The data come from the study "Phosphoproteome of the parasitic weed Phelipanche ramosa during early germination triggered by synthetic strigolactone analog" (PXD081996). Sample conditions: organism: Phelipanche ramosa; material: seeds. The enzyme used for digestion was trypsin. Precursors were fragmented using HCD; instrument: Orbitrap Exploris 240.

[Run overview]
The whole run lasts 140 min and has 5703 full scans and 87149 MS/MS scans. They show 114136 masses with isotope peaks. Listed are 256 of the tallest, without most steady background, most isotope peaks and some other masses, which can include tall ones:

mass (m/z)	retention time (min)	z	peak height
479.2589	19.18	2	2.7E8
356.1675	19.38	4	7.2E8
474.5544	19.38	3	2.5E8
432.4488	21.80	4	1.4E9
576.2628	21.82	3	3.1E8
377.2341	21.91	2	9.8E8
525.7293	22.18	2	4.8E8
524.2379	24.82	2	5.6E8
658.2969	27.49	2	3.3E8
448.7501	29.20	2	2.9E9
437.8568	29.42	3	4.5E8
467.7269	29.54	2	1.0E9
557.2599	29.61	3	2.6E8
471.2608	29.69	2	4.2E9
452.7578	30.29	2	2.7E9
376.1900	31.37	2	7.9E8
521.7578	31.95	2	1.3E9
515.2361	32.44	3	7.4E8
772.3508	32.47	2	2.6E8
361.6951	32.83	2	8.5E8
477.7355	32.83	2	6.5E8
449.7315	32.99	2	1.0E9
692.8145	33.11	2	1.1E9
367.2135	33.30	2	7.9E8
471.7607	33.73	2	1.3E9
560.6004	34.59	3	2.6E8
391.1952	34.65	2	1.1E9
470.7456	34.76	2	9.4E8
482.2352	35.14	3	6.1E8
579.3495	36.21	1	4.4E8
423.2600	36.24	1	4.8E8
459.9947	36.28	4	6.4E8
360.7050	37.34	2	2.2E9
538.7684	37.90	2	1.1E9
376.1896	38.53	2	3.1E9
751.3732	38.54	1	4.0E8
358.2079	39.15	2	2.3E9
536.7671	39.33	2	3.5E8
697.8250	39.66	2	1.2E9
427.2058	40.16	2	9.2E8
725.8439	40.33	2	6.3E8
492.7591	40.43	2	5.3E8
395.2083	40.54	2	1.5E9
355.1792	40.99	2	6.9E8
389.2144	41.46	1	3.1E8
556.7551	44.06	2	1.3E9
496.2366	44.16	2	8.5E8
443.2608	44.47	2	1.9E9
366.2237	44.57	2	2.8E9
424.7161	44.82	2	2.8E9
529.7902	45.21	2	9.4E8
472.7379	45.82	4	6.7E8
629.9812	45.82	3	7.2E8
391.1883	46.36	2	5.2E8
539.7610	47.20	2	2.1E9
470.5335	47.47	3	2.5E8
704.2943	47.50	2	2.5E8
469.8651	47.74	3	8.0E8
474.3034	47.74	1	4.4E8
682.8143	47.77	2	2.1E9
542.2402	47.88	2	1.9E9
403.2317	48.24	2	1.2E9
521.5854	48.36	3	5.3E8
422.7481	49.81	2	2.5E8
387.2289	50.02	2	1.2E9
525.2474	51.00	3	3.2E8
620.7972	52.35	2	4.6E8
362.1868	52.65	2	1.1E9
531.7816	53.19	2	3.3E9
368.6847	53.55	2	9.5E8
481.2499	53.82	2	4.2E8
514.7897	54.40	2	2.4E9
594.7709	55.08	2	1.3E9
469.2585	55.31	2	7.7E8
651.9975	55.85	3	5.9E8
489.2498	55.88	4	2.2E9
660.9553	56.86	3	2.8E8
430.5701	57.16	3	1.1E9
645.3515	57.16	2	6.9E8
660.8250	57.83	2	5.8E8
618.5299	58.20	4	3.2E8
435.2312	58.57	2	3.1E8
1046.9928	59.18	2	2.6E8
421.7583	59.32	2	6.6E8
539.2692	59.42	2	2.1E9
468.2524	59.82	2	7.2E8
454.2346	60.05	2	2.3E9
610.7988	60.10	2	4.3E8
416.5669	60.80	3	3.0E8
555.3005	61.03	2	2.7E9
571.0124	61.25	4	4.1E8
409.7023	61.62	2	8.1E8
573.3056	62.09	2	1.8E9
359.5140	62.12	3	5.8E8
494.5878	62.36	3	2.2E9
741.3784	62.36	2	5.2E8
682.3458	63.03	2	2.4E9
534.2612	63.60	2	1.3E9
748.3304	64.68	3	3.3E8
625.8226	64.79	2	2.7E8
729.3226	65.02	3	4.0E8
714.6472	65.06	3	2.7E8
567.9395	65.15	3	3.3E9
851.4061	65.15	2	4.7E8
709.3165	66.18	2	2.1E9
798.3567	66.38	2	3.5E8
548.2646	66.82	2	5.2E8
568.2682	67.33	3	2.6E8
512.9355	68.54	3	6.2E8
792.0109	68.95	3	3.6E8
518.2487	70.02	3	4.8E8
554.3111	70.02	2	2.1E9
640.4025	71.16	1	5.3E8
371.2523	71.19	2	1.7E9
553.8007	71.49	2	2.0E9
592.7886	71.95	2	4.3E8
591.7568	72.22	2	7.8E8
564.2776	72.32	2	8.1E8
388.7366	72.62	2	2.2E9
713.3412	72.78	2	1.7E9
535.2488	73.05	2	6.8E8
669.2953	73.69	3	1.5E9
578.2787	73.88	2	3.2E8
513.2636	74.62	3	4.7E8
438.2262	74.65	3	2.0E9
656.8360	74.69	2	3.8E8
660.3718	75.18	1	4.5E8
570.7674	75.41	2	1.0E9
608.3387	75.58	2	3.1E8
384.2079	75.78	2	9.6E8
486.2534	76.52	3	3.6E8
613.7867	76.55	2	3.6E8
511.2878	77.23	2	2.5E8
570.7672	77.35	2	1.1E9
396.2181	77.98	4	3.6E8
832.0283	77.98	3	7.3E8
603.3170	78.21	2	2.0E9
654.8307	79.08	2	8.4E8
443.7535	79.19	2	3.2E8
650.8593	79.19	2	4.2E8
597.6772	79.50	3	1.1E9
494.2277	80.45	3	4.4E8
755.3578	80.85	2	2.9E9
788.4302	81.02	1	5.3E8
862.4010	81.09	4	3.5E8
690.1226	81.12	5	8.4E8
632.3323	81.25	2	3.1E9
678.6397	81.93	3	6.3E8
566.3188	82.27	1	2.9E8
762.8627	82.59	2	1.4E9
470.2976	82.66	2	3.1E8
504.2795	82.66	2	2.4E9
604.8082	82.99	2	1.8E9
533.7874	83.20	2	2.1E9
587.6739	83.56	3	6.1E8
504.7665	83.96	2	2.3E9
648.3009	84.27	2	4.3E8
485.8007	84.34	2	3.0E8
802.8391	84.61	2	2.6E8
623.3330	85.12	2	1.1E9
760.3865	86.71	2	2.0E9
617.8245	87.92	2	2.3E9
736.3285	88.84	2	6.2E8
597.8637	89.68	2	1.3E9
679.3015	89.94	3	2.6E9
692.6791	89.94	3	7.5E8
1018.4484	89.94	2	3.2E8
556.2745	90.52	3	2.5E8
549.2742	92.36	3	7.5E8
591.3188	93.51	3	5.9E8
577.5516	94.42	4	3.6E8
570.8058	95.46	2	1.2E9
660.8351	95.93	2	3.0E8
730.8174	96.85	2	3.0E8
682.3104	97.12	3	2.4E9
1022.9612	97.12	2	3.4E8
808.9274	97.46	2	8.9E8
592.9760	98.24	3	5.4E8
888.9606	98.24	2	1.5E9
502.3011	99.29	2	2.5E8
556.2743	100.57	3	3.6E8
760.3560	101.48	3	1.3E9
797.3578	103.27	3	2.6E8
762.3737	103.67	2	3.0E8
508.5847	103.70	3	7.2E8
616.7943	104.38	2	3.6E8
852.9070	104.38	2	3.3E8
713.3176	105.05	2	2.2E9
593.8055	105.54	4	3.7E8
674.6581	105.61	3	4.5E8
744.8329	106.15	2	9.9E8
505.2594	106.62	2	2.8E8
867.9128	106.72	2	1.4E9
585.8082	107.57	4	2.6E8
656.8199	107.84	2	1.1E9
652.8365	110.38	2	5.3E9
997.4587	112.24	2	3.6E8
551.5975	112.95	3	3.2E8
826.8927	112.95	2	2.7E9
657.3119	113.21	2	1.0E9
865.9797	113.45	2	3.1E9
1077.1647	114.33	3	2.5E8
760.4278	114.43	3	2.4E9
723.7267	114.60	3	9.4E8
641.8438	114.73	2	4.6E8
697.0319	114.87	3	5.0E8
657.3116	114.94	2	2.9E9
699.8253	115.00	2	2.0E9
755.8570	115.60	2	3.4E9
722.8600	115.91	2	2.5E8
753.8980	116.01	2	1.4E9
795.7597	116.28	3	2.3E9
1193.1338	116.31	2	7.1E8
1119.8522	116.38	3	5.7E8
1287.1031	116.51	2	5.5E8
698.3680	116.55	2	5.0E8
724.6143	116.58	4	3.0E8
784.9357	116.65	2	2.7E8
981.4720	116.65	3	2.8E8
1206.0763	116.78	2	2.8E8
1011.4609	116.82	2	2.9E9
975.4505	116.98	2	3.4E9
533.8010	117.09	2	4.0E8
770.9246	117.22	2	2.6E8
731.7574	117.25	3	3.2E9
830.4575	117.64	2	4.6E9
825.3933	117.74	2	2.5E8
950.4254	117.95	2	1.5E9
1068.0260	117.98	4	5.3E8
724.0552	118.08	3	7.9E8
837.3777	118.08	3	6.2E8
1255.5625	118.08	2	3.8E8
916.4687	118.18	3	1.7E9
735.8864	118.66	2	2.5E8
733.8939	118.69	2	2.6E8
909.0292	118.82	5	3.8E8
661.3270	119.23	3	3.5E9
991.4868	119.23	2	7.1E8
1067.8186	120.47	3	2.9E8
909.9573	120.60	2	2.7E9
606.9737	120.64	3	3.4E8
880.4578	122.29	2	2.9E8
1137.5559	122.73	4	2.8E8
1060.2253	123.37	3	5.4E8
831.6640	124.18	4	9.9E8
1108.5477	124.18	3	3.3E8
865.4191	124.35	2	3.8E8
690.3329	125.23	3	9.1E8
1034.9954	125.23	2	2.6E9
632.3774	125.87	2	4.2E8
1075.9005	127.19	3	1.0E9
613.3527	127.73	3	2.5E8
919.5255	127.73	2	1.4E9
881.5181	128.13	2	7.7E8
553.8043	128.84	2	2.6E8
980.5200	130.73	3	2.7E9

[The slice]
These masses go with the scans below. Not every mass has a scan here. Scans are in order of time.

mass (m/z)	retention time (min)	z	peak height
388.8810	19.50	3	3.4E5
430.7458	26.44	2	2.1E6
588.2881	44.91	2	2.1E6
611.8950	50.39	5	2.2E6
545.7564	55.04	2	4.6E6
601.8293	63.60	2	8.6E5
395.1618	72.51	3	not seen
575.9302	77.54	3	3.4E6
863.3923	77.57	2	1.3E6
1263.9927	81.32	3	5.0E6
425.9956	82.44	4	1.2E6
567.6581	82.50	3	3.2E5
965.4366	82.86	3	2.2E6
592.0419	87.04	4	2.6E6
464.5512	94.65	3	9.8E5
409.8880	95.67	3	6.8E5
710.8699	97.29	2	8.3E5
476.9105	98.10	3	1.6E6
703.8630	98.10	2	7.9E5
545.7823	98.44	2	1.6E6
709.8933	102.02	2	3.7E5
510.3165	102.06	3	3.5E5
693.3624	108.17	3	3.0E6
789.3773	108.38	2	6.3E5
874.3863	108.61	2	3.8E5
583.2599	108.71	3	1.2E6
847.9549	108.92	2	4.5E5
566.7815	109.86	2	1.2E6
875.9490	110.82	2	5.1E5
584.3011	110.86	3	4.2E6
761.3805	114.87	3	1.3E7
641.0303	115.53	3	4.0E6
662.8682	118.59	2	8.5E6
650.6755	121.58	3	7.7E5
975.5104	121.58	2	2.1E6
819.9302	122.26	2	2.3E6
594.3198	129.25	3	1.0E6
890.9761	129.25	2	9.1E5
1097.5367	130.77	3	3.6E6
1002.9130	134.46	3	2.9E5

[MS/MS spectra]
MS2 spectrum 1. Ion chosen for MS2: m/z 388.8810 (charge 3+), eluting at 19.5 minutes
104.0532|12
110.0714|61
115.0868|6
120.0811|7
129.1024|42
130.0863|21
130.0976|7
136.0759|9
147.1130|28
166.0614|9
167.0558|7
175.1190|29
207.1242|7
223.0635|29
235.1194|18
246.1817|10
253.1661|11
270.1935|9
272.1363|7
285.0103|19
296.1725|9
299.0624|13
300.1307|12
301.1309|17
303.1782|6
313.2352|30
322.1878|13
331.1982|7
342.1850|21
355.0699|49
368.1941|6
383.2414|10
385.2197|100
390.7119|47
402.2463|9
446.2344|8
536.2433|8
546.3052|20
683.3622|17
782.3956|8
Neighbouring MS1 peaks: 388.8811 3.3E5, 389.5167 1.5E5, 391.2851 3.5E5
ID: IRDPHYHVK (confidence 75%) / something unlisted (confidence 25%)
Fragment assignments:
110.0714 H immonium
129.1024 y1-H2O
130.0863 y1-NH3
136.0759 Y immonium
147.1130 y1
207.1242 int. PH-CO
235.1194 int. PH
246.1817 y2
253.1661 b2-NH3
270.1935 b2
272.1363 int. RD
301.1309 int. HY
342.1850 y5^2
368.1941 b3-NH3
383.2414 y3
385.2197 b3
390.7119 y6^2
546.3052 y4
683.3622 y5
782.3956 b6

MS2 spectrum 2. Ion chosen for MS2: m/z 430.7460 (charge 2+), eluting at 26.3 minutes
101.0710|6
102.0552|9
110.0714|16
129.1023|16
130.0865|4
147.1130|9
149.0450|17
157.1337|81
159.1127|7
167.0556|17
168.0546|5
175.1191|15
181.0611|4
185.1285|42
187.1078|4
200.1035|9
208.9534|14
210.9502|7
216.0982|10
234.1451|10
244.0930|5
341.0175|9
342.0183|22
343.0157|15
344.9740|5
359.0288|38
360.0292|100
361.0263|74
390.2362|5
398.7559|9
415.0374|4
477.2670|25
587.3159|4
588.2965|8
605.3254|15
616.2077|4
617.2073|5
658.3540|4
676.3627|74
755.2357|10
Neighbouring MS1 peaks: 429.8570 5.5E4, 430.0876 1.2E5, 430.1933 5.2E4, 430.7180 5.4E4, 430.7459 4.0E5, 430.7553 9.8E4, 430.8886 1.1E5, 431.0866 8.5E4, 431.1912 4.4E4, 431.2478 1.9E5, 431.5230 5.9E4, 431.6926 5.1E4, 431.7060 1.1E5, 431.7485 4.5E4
ID: ALAQSGVSK (confidence 99%)
Fragment assignments:
101.0710 Q immonium
129.1023 y1-H2O
130.0865 y1-NH3
147.1130 y1
157.1337 a2
185.1285 b2
187.1078 y4-NH3^2
234.1451 y2
390.2362 y4
477.2670 y5
587.3159 y6-H2O
588.2965 y6-NH3
605.3254 y6
658.3540 y7-H2O
676.3627 y7

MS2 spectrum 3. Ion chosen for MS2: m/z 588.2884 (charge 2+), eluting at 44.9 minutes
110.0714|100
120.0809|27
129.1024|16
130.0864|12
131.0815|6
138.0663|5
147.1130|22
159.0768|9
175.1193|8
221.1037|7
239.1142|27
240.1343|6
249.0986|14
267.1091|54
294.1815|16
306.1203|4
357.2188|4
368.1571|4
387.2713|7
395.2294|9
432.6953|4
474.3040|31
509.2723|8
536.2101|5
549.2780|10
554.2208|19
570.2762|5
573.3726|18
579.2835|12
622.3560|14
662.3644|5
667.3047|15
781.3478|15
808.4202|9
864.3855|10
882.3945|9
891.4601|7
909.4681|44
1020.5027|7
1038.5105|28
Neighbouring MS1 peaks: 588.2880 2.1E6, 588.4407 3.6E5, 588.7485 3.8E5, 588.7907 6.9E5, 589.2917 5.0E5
ID: HETADINTFK (confidence 99%)
Fragment assignments:
110.0714 H immonium
120.0809 F immonium
129.1024 y1-H2O
130.0864 y1-NH3
147.1130 y1
239.1142 a2
249.0986 b2-H2O
267.1091 b2
294.1815 y2
368.1571 b3
395.2294 y3
432.6953 b8-H2O^2
509.2723 y4
536.2101 b5-H2O
554.2208 b5
579.2835 precursor-H2O^2
622.3560 y5
667.3047 b6
781.3478 b7
808.4202 y7
864.3855 b8-H2O
882.3945 b8
891.4601 y8-H2O
909.4681 y8
1020.5027 y9-H2O
1038.5105 y9

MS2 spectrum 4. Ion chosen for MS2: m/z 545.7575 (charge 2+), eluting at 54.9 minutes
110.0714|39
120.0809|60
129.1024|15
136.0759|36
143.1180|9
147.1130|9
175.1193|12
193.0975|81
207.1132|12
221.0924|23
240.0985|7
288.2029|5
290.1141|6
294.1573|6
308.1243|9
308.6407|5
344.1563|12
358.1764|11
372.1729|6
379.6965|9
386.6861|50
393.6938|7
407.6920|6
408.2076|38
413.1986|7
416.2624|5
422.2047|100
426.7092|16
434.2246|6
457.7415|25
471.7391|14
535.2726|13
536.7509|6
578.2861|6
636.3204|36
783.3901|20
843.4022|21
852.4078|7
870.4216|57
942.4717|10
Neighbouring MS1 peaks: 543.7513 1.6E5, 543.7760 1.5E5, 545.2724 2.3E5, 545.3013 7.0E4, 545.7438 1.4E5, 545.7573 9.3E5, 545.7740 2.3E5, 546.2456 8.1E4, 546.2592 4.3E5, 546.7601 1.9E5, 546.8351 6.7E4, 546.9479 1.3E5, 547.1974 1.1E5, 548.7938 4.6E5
ID: GYSFTTSAEK (confidence 99%)
Fragment assignments:
120.0809 F immonium
129.1024 y1-H2O
136.0759 Y immonium
147.1130 y1
193.0975 a2
221.0924 b2
290.1141 b3-H2O
308.1243 b3
426.7092 y8-H2O^2
434.2246 y4
535.2726 y5
536.7509 precursor-H2O^2
636.3204 y6
783.3901 y7
852.4078 y8-H2O
870.4216 y8

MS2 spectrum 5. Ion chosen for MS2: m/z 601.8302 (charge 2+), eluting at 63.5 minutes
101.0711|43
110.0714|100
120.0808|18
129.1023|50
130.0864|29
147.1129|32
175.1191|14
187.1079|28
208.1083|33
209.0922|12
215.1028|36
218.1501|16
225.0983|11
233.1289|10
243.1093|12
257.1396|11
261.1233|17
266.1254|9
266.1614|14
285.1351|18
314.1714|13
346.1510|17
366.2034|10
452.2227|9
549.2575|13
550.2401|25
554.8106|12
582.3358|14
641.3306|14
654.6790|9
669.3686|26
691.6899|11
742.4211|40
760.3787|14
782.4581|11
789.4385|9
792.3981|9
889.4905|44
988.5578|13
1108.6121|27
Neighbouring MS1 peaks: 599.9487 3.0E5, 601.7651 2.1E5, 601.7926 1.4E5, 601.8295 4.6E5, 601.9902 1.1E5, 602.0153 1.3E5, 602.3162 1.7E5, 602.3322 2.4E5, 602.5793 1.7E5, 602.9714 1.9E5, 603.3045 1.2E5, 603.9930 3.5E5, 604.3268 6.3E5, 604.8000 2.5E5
ID: DVVFGVDRPAK (confidence 90%)
Fragment assignments:
120.0808 F immonium
129.1023 y1-H2O
130.0864 y1-NH3
147.1129 y1
187.1079 a2
215.1028 b2
218.1501 y2
314.1714 b3
742.4211 y7
889.4905 y8
988.5578 y9

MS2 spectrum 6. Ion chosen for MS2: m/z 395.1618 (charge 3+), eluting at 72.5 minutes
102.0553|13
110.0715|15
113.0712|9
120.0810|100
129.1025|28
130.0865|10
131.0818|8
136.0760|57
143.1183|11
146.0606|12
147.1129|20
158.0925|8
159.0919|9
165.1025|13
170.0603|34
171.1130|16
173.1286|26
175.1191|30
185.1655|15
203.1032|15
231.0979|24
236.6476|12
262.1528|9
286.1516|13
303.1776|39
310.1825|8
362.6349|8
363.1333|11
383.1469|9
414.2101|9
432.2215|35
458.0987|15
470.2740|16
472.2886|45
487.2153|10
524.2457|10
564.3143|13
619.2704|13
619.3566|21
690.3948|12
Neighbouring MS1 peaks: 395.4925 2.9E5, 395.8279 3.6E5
ID: no confident match

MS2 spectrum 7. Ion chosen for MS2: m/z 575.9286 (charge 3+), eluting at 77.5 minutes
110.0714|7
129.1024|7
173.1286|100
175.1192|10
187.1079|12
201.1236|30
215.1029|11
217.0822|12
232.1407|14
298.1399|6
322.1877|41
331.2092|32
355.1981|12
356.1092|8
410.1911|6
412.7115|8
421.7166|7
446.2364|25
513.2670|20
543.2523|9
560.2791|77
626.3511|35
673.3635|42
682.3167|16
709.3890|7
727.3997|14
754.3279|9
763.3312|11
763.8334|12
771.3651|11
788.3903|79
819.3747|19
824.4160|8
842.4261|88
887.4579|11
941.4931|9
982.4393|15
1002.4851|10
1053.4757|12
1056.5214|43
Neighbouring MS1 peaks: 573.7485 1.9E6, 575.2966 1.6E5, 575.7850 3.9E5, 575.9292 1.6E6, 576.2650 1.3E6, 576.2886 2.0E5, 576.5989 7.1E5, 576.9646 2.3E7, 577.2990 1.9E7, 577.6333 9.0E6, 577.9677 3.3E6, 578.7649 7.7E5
ID: SLEEDVAYHTSGDFR (confidence 99%)
Fragment assignments:
110.0714 H immonium
173.1286 a2
175.1192 y1
201.1236 b2
322.1877 y2
410.1911 y7^2
682.3167 y6
754.3279 y13-H2O^2
763.3312 y13^2
763.8334 y13^2 isotope
819.3747 y7
982.4393 y8
1053.4757 y9

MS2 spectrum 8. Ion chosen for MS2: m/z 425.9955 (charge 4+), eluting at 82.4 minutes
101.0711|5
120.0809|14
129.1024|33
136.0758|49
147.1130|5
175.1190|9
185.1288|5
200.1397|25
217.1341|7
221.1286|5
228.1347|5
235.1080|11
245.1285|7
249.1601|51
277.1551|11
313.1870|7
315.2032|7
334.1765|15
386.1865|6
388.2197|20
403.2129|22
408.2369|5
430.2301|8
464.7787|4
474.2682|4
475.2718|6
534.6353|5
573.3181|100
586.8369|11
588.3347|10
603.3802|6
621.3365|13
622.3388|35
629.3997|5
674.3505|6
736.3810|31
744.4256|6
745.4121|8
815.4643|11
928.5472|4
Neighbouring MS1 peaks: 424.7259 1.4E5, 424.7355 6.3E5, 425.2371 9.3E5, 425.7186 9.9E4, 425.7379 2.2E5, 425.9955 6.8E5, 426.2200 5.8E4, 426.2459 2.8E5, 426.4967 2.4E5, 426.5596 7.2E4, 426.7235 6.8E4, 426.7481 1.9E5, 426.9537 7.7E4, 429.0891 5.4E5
ID: VSDKVPFLADLKPSGK (confidence 99%)
Fragment assignments:
120.0809 F immonium
129.1024 y1-H2O
147.1130 y1
315.2032 y6^2
388.2197 y4
408.2369 y8^2
430.2301 b4
464.7787 y9^2
534.6353 y15^3
586.8369 y11^2
629.3997 y6
744.4256 y7
815.4643 y8
928.5472 y9

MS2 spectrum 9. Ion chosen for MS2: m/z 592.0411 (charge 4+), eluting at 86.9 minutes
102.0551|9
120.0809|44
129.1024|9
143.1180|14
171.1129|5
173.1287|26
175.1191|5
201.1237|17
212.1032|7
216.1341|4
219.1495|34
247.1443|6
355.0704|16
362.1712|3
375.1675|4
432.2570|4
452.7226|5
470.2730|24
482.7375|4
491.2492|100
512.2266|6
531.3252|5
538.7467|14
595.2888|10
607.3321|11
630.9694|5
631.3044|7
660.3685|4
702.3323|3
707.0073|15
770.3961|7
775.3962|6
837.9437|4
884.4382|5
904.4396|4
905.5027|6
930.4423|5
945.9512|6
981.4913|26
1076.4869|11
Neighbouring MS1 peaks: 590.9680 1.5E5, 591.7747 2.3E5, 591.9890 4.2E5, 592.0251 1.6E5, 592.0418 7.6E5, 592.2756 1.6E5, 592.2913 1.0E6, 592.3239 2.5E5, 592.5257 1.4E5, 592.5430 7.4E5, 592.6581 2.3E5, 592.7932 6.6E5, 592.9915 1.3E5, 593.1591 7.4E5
ID: no reliable match

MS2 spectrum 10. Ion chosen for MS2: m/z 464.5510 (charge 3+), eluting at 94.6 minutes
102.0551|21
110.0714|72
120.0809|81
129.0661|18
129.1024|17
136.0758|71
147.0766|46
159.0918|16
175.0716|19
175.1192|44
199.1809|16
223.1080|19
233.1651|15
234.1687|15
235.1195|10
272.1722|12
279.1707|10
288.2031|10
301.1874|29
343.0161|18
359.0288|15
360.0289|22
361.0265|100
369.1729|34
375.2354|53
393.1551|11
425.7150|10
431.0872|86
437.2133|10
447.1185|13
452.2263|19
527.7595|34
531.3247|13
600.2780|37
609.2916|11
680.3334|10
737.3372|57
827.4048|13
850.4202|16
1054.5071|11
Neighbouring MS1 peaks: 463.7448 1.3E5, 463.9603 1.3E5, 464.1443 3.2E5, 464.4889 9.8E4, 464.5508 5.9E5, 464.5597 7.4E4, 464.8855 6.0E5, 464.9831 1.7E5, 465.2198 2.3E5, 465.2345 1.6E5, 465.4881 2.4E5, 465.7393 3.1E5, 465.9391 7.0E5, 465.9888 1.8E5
ID: no peptide assigned

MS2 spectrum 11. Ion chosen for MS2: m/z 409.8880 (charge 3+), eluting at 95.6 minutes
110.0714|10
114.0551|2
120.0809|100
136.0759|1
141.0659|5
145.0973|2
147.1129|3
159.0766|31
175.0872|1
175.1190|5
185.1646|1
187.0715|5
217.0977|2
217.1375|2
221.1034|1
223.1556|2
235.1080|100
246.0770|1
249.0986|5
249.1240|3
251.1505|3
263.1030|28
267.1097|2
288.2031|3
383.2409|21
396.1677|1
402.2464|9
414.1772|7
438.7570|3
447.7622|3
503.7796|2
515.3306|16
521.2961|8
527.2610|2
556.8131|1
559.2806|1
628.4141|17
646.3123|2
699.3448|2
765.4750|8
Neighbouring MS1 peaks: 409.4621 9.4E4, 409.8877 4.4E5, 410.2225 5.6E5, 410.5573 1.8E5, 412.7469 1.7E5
ID: DAFEHLINIR (confidence 99%)
Fragment assignments:
110.0714 H immonium
120.0809 F immonium
159.0766 a2
175.1190 y1
187.0715 b2
223.1556 int. HL-CO
249.0986 int. EH-H2O
251.1505 int. HL
267.1097 int. EH
288.2031 y2
383.2409 y6^2
396.1677 int. FEH-H2O
402.2464 y3
414.1772 int. FEH
438.7570 y7-H2O^2
447.7622 y7^2
515.3306 y4
521.2961 y8^2
527.2610 int. FEHL
556.8131 y9^2
628.4141 y5
765.4750 y6

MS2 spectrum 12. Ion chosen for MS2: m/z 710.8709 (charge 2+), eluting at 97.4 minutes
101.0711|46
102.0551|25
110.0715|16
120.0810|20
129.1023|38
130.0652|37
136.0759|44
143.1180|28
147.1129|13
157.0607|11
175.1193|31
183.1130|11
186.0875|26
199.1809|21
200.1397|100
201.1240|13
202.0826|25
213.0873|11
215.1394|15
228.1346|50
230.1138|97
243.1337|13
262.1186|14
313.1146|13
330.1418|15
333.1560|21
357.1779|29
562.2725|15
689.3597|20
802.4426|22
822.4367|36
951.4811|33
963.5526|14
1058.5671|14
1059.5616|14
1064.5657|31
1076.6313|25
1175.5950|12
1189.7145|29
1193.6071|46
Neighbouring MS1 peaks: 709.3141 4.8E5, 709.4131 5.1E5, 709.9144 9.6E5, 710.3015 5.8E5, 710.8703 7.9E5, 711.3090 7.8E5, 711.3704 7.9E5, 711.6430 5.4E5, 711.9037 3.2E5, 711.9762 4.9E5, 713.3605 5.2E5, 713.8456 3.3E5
ID: no confident match

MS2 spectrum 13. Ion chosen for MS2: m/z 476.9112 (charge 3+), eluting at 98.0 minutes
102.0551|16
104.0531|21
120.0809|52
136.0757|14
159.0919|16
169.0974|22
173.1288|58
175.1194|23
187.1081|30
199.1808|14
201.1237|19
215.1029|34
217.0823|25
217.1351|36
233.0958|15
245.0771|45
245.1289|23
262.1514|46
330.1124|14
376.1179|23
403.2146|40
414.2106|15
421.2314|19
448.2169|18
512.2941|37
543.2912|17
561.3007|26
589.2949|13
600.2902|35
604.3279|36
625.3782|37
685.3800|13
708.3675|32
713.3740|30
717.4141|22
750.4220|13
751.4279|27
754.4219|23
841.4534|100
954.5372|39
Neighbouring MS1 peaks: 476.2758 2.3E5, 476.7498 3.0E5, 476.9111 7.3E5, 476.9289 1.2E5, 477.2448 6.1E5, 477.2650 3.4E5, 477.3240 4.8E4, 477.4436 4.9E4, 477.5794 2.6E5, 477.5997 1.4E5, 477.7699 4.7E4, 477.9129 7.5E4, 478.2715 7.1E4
ID: not identified

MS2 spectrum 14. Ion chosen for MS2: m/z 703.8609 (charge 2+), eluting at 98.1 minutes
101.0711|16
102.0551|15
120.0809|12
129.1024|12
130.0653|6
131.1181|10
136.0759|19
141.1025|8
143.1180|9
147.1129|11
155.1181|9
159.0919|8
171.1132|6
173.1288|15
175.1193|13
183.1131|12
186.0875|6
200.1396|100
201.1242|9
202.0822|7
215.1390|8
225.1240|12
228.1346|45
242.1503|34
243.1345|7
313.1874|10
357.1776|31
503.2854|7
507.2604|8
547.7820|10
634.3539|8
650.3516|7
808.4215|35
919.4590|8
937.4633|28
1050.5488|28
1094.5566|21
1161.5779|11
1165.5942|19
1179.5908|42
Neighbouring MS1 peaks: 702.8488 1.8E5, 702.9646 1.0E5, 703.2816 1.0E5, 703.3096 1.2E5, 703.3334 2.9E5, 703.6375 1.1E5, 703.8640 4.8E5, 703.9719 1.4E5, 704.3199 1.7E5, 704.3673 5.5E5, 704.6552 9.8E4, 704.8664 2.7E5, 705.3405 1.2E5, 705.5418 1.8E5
ID: NIELEGTFDQIK (confidence 99%)
Fragment assignments:
101.0711 Q immonium
102.0551 E immonium
120.0809 F immonium
129.1024 y1-H2O
147.1129 y1
200.1396 a2
215.1390 int. IE-CO
225.1240 int. IE-H2O
228.1346 b2
242.1503 int. QI
243.1345 int. IE
357.1776 b3
503.2854 y4
650.3516 y5
808.4215 y7
919.4590 y8-H2O
937.4633 y8
1050.5488 y9
1161.5779 y10-H2O
1179.5908 y10

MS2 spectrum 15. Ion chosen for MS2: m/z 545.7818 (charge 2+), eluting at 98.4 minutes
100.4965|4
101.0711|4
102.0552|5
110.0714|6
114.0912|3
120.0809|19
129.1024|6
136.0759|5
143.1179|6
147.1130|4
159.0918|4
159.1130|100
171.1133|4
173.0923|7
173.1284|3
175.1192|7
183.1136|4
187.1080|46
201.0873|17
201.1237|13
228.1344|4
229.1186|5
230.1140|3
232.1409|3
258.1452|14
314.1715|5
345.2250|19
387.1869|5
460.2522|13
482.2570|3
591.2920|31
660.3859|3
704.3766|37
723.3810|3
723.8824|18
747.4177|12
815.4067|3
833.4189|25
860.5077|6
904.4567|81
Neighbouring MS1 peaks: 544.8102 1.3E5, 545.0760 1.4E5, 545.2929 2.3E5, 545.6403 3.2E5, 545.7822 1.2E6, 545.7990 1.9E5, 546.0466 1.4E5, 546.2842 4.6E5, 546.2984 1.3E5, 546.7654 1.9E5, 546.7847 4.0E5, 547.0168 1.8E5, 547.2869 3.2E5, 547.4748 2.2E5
ID: SVAELMDIGR (confidence 99%)
Fragment assignments:
102.0552 E immonium
143.1179 int. VA-CO
159.1130 a2
171.1133 int. VA
173.0923 int. AE-CO
175.1192 y1
187.1080 b2
201.0873 int. AE
201.1237 int. DI-CO
229.1186 int. DI
232.1409 y2
258.1452 b3
314.1715 int. AEL
345.2250 y3
387.1869 b4
460.2522 y4
482.2570 b5-H2O
591.2920 y5
704.3766 y6
815.4067 y7-H2O
833.4189 y7
904.4567 y8

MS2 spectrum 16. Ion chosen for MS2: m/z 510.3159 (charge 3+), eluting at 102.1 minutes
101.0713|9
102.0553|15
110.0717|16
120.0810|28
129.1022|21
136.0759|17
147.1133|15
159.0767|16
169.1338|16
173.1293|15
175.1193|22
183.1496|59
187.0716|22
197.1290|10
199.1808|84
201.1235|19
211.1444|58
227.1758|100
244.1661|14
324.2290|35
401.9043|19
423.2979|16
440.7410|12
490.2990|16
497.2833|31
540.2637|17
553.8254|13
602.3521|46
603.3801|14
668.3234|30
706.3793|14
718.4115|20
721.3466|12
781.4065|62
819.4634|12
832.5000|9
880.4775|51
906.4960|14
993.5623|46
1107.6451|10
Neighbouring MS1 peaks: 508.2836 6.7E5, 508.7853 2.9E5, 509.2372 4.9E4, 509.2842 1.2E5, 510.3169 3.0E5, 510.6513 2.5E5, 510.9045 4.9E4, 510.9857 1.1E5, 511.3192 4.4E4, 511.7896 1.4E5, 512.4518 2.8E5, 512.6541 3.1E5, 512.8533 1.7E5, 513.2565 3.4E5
ID: LLVPIIVLQNHNR (confidence 99%)
Fragment assignments:
101.0713 Q immonium
110.0717 H immonium
169.1338 int. VP-CO
175.1193 y1
183.1496 int. PI-CO
197.1290 int. VP
199.1808 a2
211.1444 int. PI
227.1758 b2
324.2290 int. PII
401.9043 y10^3
423.2979 b4
440.7410 y7^2
497.2833 y8^2
540.2637 y4
553.8254 y9^2
602.3521 y10^2
668.3234 y5
781.4065 y6
880.4775 y7
993.5623 y8

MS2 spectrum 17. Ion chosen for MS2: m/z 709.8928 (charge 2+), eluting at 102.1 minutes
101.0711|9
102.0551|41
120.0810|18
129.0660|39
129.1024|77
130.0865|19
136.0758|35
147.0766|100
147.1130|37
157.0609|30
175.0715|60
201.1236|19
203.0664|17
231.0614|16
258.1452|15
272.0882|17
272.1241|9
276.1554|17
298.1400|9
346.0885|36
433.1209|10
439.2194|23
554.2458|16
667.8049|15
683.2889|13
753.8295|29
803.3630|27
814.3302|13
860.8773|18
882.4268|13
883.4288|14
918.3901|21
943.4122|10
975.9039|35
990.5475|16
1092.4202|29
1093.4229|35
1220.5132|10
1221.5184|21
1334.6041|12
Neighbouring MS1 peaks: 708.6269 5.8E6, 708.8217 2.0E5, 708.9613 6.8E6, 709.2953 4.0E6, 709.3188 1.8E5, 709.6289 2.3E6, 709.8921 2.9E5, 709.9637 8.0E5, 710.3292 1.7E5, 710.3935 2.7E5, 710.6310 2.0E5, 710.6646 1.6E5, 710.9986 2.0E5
ID: DISIATTVAEGTIK (confidence 60%) / something unlisted (confidence 40%)
Fragment assignments:
102.0551 E immonium
129.1024 y1-H2O
130.0865 y1-NH3
147.1130 y1
201.1236 a2
298.1400 b3-H2O
990.5475 y10

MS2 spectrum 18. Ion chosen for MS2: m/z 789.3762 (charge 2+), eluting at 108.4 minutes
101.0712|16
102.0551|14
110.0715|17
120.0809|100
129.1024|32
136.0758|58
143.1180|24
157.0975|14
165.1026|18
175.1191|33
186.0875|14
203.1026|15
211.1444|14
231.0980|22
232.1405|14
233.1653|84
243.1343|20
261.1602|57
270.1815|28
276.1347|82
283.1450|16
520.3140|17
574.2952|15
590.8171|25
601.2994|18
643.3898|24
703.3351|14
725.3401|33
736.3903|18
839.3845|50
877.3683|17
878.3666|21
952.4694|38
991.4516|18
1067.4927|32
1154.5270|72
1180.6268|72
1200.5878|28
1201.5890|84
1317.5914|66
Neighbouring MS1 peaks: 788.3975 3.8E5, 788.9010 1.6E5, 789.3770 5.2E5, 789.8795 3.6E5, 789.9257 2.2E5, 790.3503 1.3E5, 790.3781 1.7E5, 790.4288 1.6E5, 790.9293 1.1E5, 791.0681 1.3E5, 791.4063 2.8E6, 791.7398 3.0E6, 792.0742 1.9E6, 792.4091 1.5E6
ID: IFYSDLNGFQMSR (confidence 99%)
Fragment assignments:
101.0712 Q immonium
120.0809 F immonium
136.0758 Y immonium
175.1191 y1
233.1653 a2
261.1602 b2
276.1347 int. FQ
725.3401 y6
839.3845 y7
952.4694 y8
1067.4927 y9
1154.5270 y10
1317.5914 y11

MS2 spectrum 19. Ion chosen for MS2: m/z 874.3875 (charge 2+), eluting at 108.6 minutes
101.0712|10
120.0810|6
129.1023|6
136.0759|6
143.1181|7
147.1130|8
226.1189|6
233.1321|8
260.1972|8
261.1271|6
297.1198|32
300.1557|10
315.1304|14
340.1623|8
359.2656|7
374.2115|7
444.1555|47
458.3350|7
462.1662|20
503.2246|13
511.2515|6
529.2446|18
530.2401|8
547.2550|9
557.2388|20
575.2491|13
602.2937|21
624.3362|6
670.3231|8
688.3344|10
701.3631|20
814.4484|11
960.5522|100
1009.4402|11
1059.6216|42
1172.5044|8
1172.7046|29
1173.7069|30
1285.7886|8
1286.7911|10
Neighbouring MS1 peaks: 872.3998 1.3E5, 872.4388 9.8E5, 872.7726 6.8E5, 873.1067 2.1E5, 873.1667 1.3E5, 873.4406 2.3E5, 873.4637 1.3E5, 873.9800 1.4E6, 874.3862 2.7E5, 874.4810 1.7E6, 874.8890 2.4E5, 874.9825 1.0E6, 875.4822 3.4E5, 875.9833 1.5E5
ID: DAIEFYGDFDGSFHK (confidence 90%)
Fragment assignments:
120.0810 F immonium
129.1023 y1-H2O
136.0759 Y immonium
147.1130 y1
300.1557 b3
1009.4402 y9
1172.5044 y10

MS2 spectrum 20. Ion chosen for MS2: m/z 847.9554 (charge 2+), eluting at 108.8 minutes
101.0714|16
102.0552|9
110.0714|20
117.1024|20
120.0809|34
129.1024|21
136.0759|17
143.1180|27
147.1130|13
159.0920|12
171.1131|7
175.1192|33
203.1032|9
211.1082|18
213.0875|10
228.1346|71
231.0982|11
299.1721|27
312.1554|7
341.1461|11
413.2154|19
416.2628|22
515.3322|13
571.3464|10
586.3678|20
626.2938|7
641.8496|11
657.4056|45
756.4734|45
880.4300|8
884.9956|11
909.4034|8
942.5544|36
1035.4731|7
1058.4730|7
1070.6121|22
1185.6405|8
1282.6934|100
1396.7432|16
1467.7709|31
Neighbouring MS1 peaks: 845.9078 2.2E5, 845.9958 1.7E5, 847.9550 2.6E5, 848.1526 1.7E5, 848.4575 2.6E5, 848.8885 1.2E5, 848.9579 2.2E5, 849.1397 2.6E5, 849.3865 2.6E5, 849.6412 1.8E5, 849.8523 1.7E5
ID: VQANPDQWVAAVQLR (confidence 99%)
Fragment assignments:
101.0714 Q immonium
143.1180 int. VA-CO
159.0920 W immonium
171.1131 int. VA
175.1192 y1
211.1082 b2-NH3
213.0875 int. PD
228.1346 b2
299.1721 b3
341.1461 int. PDQ
413.2154 b4
416.2628 y3
515.3322 y4
586.3678 y5
626.2938 int. PDQWV
641.8496 y11^2
657.4056 y6
756.4734 y7
942.5544 y8
1070.6121 y9
1185.6405 y10
1282.6934 y11
1396.7432 y12
1467.7709 y13

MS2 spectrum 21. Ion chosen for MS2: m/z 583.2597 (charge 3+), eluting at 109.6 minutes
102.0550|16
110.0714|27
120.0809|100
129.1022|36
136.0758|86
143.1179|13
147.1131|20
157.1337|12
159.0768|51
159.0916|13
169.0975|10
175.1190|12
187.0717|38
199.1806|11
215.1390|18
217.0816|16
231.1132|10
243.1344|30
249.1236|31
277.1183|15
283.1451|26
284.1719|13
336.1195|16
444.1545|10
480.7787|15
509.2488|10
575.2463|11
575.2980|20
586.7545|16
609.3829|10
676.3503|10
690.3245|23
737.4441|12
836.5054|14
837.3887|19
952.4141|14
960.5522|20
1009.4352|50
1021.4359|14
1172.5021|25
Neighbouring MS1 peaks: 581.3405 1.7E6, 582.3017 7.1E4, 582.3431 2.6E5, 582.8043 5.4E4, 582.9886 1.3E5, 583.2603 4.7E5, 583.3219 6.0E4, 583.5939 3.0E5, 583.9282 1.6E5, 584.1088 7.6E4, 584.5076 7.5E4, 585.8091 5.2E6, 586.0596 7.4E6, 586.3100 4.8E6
The same neutral mass as scan 19, in a different charge state. The peaks in common include that scan's y1, y9 and y10.
ID: DAIEFYGDFDGSFHK (confidence 99%)
Fragment assignments:
102.0550 E immonium
110.0714 H immonium
120.0809 F immonium
129.1022 y1-H2O
136.0758 Y immonium
147.1131 y1
159.0768 a2
187.0717 b2
215.1390 int. IE-CO
243.1344 int. IE
249.1236 int. EF-CO
277.1183 int. EF
284.1719 y2
336.1195 int. YGD
575.2980 y5
586.7545 y10^2
690.3245 y6
837.3887 y7
952.4141 y8
1009.4352 y9
1172.5021 y10

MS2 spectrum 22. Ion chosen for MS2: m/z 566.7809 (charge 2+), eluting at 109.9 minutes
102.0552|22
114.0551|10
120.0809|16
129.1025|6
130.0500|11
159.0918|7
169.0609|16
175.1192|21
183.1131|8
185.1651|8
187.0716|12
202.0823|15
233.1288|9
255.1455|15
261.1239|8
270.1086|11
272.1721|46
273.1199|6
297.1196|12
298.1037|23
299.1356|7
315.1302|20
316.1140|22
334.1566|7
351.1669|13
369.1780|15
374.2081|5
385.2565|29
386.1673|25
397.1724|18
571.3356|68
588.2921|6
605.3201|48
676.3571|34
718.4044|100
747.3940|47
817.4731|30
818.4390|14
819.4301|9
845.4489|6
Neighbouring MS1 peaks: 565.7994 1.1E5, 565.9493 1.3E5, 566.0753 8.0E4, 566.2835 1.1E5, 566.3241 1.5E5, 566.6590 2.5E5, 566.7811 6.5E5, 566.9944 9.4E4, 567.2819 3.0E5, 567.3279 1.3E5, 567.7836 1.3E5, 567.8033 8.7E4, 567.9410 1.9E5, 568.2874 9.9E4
ID: [Acetyl]-ASNAAAPFWR (confidence 99%)
Fragment assignments:
114.0551 b1
120.0809 F immonium
159.0918 W immonium
175.1192 y1
273.1199 int. SNA
297.1196 b3-H2O
298.1037 b3-NH3
315.1302 b3
386.1673 b4
588.2921 y4-NH3
605.3201 y4
676.3571 y5
747.3940 y6
818.4390 y7

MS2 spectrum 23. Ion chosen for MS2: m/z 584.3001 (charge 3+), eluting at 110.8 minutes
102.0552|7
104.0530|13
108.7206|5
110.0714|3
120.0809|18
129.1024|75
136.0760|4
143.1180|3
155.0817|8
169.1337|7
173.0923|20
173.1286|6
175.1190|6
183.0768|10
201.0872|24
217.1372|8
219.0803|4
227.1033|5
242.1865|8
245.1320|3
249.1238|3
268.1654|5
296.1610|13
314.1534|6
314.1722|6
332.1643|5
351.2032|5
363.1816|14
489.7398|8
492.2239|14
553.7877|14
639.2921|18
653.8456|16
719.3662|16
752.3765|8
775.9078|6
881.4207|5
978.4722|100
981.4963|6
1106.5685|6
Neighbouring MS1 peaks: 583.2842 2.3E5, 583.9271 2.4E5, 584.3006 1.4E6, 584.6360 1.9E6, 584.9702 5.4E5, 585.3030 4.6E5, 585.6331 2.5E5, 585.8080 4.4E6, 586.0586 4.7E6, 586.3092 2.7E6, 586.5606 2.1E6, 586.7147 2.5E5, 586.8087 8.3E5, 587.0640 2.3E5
ID: EALMSLKPELFEGMR (confidence 99%)
Fragment assignments:
102.0552 a1
104.0530 M immonium
120.0809 F immonium
173.0923 a2
175.1190 y1
183.0768 b2-H2O
201.0872 b2
217.1372 int. LM-CO
219.0803 int. MS
227.1033 int. PE
242.1865 int. LK
245.1320 int. LM
296.1610 b3-H2O
314.1534 int. LMS-H2O
314.1722 b3
332.1643 int. LMS
363.1816 y3
489.7398 y8^2
492.2239 y4
553.7877 y9^2
639.2921 y5
653.8456 y11^2
719.3662 y12^2
752.3765 y6
775.9078 y13^2
881.4207 y7
978.4722 y8
1106.5685 y9

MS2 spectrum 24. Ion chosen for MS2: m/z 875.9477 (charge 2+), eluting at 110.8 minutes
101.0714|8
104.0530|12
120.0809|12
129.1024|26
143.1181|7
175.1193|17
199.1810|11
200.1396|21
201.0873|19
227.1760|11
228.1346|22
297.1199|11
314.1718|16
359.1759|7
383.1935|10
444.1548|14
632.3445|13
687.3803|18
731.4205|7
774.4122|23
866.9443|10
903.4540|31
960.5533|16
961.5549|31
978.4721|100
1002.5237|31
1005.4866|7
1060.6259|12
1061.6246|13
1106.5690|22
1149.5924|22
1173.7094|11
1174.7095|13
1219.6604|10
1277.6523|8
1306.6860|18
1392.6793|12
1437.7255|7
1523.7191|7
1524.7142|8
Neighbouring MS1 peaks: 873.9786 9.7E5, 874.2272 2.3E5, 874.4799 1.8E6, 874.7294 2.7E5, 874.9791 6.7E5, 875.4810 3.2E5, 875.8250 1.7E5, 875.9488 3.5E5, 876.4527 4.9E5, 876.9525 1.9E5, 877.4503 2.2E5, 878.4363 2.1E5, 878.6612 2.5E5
The same neutral mass as scan 23, at another charge and at about the same time. The peaks in common include that scan's b2, b3, y1, y8 and y9.
ID: EALMSLKPELFEGMR (confidence 99%)
Fragment assignments:
104.0530 M immonium
120.0809 F immonium
175.1193 y1
201.0873 b2
314.1718 b3
866.9443 precursor-H2O^2
978.4721 y8
1106.5690 y9
1219.6604 y10
1306.6860 y11
1437.7255 y12

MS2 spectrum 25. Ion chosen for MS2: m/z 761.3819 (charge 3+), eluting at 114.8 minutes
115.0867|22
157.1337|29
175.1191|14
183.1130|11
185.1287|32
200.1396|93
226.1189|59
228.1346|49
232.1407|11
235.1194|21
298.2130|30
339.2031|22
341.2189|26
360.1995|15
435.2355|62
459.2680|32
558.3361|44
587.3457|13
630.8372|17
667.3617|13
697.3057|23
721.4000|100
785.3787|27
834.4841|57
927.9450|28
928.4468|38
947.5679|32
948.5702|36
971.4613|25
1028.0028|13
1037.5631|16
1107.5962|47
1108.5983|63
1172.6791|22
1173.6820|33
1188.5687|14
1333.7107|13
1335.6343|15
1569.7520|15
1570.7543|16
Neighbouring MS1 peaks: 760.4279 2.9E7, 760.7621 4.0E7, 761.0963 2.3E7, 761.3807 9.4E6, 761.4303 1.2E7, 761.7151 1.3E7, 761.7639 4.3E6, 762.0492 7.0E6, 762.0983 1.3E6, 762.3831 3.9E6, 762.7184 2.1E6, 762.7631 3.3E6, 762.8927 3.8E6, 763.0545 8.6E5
ID: NLLSPSTPHFFNTLYDPYR (confidence 90%)
Fragment assignments:
175.1191 y1
200.1396 a2
228.1346 b2
341.2189 b3
435.2355 y3
785.3787 y12^2
927.9450 y15^2
928.4468 y15^2 isotope
971.4613 y16^2
1028.0028 y17^2
1188.5687 y9
1335.6343 y10
1569.7520 y12
1570.7543 y12 isotope

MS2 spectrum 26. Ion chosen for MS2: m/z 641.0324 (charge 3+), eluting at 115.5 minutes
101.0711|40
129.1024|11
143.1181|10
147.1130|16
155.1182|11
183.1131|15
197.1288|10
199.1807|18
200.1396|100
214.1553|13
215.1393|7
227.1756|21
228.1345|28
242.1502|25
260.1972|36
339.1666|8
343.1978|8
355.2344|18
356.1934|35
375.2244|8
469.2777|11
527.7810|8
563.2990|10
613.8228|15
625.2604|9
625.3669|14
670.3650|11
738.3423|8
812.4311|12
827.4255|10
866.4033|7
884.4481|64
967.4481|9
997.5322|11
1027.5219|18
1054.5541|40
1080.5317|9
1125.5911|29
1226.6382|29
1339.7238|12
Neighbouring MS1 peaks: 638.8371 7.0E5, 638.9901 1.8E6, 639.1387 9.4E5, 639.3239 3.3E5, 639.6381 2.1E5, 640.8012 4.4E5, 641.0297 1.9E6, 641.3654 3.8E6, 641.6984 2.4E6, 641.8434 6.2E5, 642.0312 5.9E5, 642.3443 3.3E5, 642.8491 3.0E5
ID: unknown

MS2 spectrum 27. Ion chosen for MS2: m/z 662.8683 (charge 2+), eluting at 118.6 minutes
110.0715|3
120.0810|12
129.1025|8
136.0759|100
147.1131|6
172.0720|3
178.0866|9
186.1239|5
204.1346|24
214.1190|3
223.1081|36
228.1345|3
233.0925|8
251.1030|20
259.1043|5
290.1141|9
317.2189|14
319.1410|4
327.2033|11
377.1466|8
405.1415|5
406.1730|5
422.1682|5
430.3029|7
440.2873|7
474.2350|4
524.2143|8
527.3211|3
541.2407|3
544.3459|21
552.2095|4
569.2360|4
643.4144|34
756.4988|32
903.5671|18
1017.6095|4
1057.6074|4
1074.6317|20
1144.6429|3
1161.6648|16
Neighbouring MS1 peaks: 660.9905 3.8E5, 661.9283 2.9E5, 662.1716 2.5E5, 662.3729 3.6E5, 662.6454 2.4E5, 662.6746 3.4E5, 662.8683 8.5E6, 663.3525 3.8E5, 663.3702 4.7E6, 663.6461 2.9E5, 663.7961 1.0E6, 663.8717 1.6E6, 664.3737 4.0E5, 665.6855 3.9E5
ID: YSGNFLVNLIGK (confidence 50%) / YSGNFLVNLLGK (confidence 50%)
Leucine and isoleucine cannot be told apart here.
Fragment assignments (top candidate):
120.0810 F immonium
129.1025 y1-H2O
136.0759 Y immonium
147.1131 y1
172.0720 int. GN
186.1239 y2-H2O
204.1346 y2
214.1190 int. VN
223.1081 a2
228.1345 int. NL
233.0925 b2-H2O
251.1030 b2
259.1043 int. SGN
290.1141 b3-H2O
317.2189 y3
319.1410 int. GNF
327.2033 int. LVN
405.1415 b4-NH3
406.1730 int. SGNF
422.1682 b4
430.3029 y4
440.2873 int. LVNL
527.3211 y5-NH3
541.2407 a5
544.3459 y5
552.2095 b5-NH3
569.2360 b5
643.4144 y6
756.4988 y7
903.5671 y8
1017.6095 y9
1057.6074 y10-NH3
1074.6317 y10
1144.6429 y11-NH3
1161.6648 y11

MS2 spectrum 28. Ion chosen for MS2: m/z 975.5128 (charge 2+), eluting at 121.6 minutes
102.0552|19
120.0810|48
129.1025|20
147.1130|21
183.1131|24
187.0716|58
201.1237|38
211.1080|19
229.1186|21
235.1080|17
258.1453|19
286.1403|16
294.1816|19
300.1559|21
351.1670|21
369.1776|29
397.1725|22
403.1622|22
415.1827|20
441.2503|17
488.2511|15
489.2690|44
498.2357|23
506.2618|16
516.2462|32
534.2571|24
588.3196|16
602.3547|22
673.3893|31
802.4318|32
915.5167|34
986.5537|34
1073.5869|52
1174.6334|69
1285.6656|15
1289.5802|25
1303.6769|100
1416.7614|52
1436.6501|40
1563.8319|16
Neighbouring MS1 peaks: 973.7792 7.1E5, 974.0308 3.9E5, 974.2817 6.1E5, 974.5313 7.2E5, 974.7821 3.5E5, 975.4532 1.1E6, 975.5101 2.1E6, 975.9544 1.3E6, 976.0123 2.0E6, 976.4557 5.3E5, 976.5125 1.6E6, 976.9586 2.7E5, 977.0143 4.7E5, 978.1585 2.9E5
ID: EGLSFIETSALEALNVEK (confidence 95%)
Fragment assignments:
102.0552 a1
120.0810 F immonium
129.1025 y1-H2O
147.1130 y1
183.1131 int. LS-H2O
187.0716 b2
201.1237 int. LS
211.1080 int. VE-H2O
229.1186 int. VE
235.1080 int. SF
258.1453 y2-H2O
300.1559 b3
369.1776 b4-H2O
489.2690 y4
506.2618 a5
516.2462 b5-H2O
534.2571 b5
602.3547 y5
673.3893 y6
802.4318 y7
915.5167 y8
986.5537 y9
1073.5869 y10
1174.6334 y11
1285.6656 y12-H2O
1303.6769 y12
1416.7614 y13
1563.8319 y14

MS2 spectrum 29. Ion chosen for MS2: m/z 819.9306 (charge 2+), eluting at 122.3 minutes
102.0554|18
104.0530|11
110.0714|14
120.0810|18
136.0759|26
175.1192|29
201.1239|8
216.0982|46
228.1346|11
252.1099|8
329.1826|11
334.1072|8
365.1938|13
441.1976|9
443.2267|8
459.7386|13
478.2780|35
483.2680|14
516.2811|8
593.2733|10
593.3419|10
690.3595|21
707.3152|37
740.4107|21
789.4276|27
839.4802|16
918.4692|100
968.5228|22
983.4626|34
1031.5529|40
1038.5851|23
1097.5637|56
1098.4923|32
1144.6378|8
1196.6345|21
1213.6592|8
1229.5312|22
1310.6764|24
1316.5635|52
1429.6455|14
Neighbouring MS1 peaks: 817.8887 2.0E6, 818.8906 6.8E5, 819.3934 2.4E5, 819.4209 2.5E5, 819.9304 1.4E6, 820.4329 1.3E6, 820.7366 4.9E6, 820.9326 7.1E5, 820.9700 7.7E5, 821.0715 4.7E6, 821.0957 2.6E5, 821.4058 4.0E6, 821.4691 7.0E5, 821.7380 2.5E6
ID: TNLNVEEVFFSIGR[Methyl] (confidence 25%) / something unlisted (confidence 75%)
Fragment assignments:
102.0554 E immonium
120.0810 F immonium
216.0982 b2
329.1826 b3
443.2267 b4
593.3419 y5
740.4107 y6
839.4802 y7
968.5228 y8
1097.5637 y9
1196.6345 y10
1310.6764 y11

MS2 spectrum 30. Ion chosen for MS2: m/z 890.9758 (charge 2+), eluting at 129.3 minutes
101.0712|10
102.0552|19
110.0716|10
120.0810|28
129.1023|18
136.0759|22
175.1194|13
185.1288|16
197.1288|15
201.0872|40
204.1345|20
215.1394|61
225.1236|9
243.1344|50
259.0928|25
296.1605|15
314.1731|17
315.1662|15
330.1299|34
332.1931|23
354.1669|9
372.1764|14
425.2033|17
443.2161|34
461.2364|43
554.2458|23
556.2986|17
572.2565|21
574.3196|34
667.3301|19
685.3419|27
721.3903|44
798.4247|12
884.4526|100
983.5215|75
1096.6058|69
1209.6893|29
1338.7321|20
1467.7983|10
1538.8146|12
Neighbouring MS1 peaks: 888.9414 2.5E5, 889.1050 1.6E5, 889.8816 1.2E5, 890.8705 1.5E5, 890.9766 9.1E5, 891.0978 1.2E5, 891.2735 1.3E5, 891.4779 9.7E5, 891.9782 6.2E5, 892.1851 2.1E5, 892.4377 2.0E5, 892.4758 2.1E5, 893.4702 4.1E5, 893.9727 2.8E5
ID: ELAEELLVYFIEQGK (confidence 99%)
Fragment assignments:
101.0712 Q immonium
102.0552 a1
120.0810 F immonium
129.1023 y1-H2O
136.0759 Y immonium
185.1288 int. LA
201.0872 int. AE
204.1345 y2
215.1394 a2
225.1236 b2-H2O
243.1344 b2
259.0928 int. EE
296.1605 b3-H2O
314.1731 b3
315.1662 y3-NH3
330.1299 int. AEE
332.1931 y3
354.1669 int. EEL-H2O
372.1764 int. EEL
425.2033 b4-H2O
443.2161 b4
461.2364 y4
554.2458 b5-H2O
572.2565 b5
574.3196 y5
667.3301 b6-H2O
685.3419 b6
721.3903 y6
798.4247 b7
884.4526 y7
983.5215 y8
1096.6058 y9
1209.6893 y10
1338.7321 y11
1538.8146 y13

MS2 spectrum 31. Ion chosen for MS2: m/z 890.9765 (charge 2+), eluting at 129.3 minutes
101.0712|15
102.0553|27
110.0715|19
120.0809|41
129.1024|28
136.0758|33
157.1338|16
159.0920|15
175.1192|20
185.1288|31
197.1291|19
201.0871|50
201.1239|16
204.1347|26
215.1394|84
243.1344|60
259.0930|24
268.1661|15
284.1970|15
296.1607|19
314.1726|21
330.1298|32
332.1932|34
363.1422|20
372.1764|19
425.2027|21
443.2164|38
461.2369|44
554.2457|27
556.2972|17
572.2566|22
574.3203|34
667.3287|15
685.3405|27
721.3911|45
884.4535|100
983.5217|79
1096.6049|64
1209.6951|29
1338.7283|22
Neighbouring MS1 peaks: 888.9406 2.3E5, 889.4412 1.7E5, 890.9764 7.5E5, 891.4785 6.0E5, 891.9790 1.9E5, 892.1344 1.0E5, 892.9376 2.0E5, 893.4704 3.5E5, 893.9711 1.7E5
The same precursor as scan 30 and at about the same time. The peaks in common include that scan's y4, y5, y6, y7, y8, y9, y10 and y11.
ID: ELAEELLVYFIEQGK (confidence 99%)
Fragment assignments:
101.0712 Q immonium
102.0553 a1
120.0809 F immonium
129.1024 y1-H2O
136.0758 Y immonium
157.1338 int. LA-CO
185.1288 int. LA
201.0871 int. AE
204.1347 y2
215.1394 a2
243.1344 b2
259.0930 int. EE
296.1607 b3-H2O
314.1726 b3
330.1298 int. AEE
332.1932 y3
372.1764 int. EEL
425.2027 b4-H2O
443.2164 b4
461.2369 y4
554.2457 b5-H2O
572.2566 b5
574.3203 y5
667.3287 b6-H2O
685.3405 b6
721.3911 y6
884.4535 y7
983.5217 y8
1096.6049 y9
1209.6951 y10
1338.7283 y11

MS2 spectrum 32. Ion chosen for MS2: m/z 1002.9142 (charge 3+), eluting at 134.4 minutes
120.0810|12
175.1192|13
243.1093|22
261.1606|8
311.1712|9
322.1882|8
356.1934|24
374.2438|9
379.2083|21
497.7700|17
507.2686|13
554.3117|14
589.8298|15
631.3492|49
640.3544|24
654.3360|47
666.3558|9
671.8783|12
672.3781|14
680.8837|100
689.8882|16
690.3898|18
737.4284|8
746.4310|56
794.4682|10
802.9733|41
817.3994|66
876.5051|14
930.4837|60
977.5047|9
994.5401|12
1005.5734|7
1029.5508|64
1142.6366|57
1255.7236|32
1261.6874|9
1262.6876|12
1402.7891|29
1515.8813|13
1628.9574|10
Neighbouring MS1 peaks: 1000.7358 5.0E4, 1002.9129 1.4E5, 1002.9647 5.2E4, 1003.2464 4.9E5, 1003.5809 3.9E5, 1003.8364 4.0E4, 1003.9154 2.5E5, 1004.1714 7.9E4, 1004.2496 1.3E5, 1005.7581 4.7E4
ID: QNLPNVTNLLATVLIFLIVIYFQGFR (confidence 99%)
Fragment assignments:
120.0810 F immonium
175.1192 y1
243.1093 b2
261.1606 int. IF
311.1712 int. PNV
322.1882 y2
356.1934 b3
374.2438 int. LIF
379.2083 y3
507.2686 y4
654.3360 y5
666.3558 b6
817.3994 y6
930.4837 y7
977.5047 b9-NH3
994.5401 b9
1029.5508 y8
1142.6366 y9
1255.7236 y10
1261.6874 b12-H2O
1262.6876 b12-H2O isotope
1402.7891 y11
1515.8813 y12
1628.9574 y13

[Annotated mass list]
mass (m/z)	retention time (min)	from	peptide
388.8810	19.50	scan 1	IRDPHYHVK (uncertain)
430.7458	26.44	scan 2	ALAQSGVSK
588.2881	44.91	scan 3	HETADINTFK
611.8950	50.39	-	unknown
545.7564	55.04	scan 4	GYSFTTSAEK
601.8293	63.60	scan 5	DVVFGVDRPAK
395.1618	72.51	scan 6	unknown
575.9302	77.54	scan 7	SLEEDVAYHTSGDFR
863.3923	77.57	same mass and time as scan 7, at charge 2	SLEEDVAYHTSGDFR
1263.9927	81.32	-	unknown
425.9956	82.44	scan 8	VSDKVPFLADLKPSGK
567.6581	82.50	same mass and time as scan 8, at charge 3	VSDKVPFLADLKPSGK
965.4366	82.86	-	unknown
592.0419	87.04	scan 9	unknown
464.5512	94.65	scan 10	unknown
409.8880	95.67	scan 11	DAFEHLINIR
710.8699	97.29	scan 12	unknown
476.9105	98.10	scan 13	unknown
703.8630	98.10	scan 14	NIELEGTFDQIK
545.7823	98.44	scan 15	SVAELMDIGR
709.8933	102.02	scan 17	DISIATTVAEGTIK (uncertain)
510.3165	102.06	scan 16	LLVPIIVLQNHNR
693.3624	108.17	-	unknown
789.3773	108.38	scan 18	IFYSDLNGFQMSR
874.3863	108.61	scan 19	DAIEFYGDFDGSFHK
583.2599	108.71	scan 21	DAIEFYGDFDGSFHK
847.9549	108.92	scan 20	VQANPDQWVAAVQLR
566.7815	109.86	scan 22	[Acetyl]-ASNAAAPFWR
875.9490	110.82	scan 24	EALMSLKPELFEGMR
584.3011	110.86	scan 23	EALMSLKPELFEGMR
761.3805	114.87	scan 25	NLLSPSTPHFFNTLYDPYR
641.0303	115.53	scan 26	unknown
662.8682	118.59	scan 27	YSGNFLVNLIGK (I or L uncertain)
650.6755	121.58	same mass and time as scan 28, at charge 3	EGLSFIETSALEALNVEK
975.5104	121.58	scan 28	EGLSFIETSALEALNVEK
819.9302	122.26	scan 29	TNLNVEEVFFSIGR[Methyl] (only a guess)
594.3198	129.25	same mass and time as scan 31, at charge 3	ELAEELLVYFIEQGK
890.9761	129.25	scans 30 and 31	ELAEELLVYFIEQGK
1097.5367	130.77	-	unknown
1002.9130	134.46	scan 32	QNLPNVTNLLATVLIFLIVIYFQGFR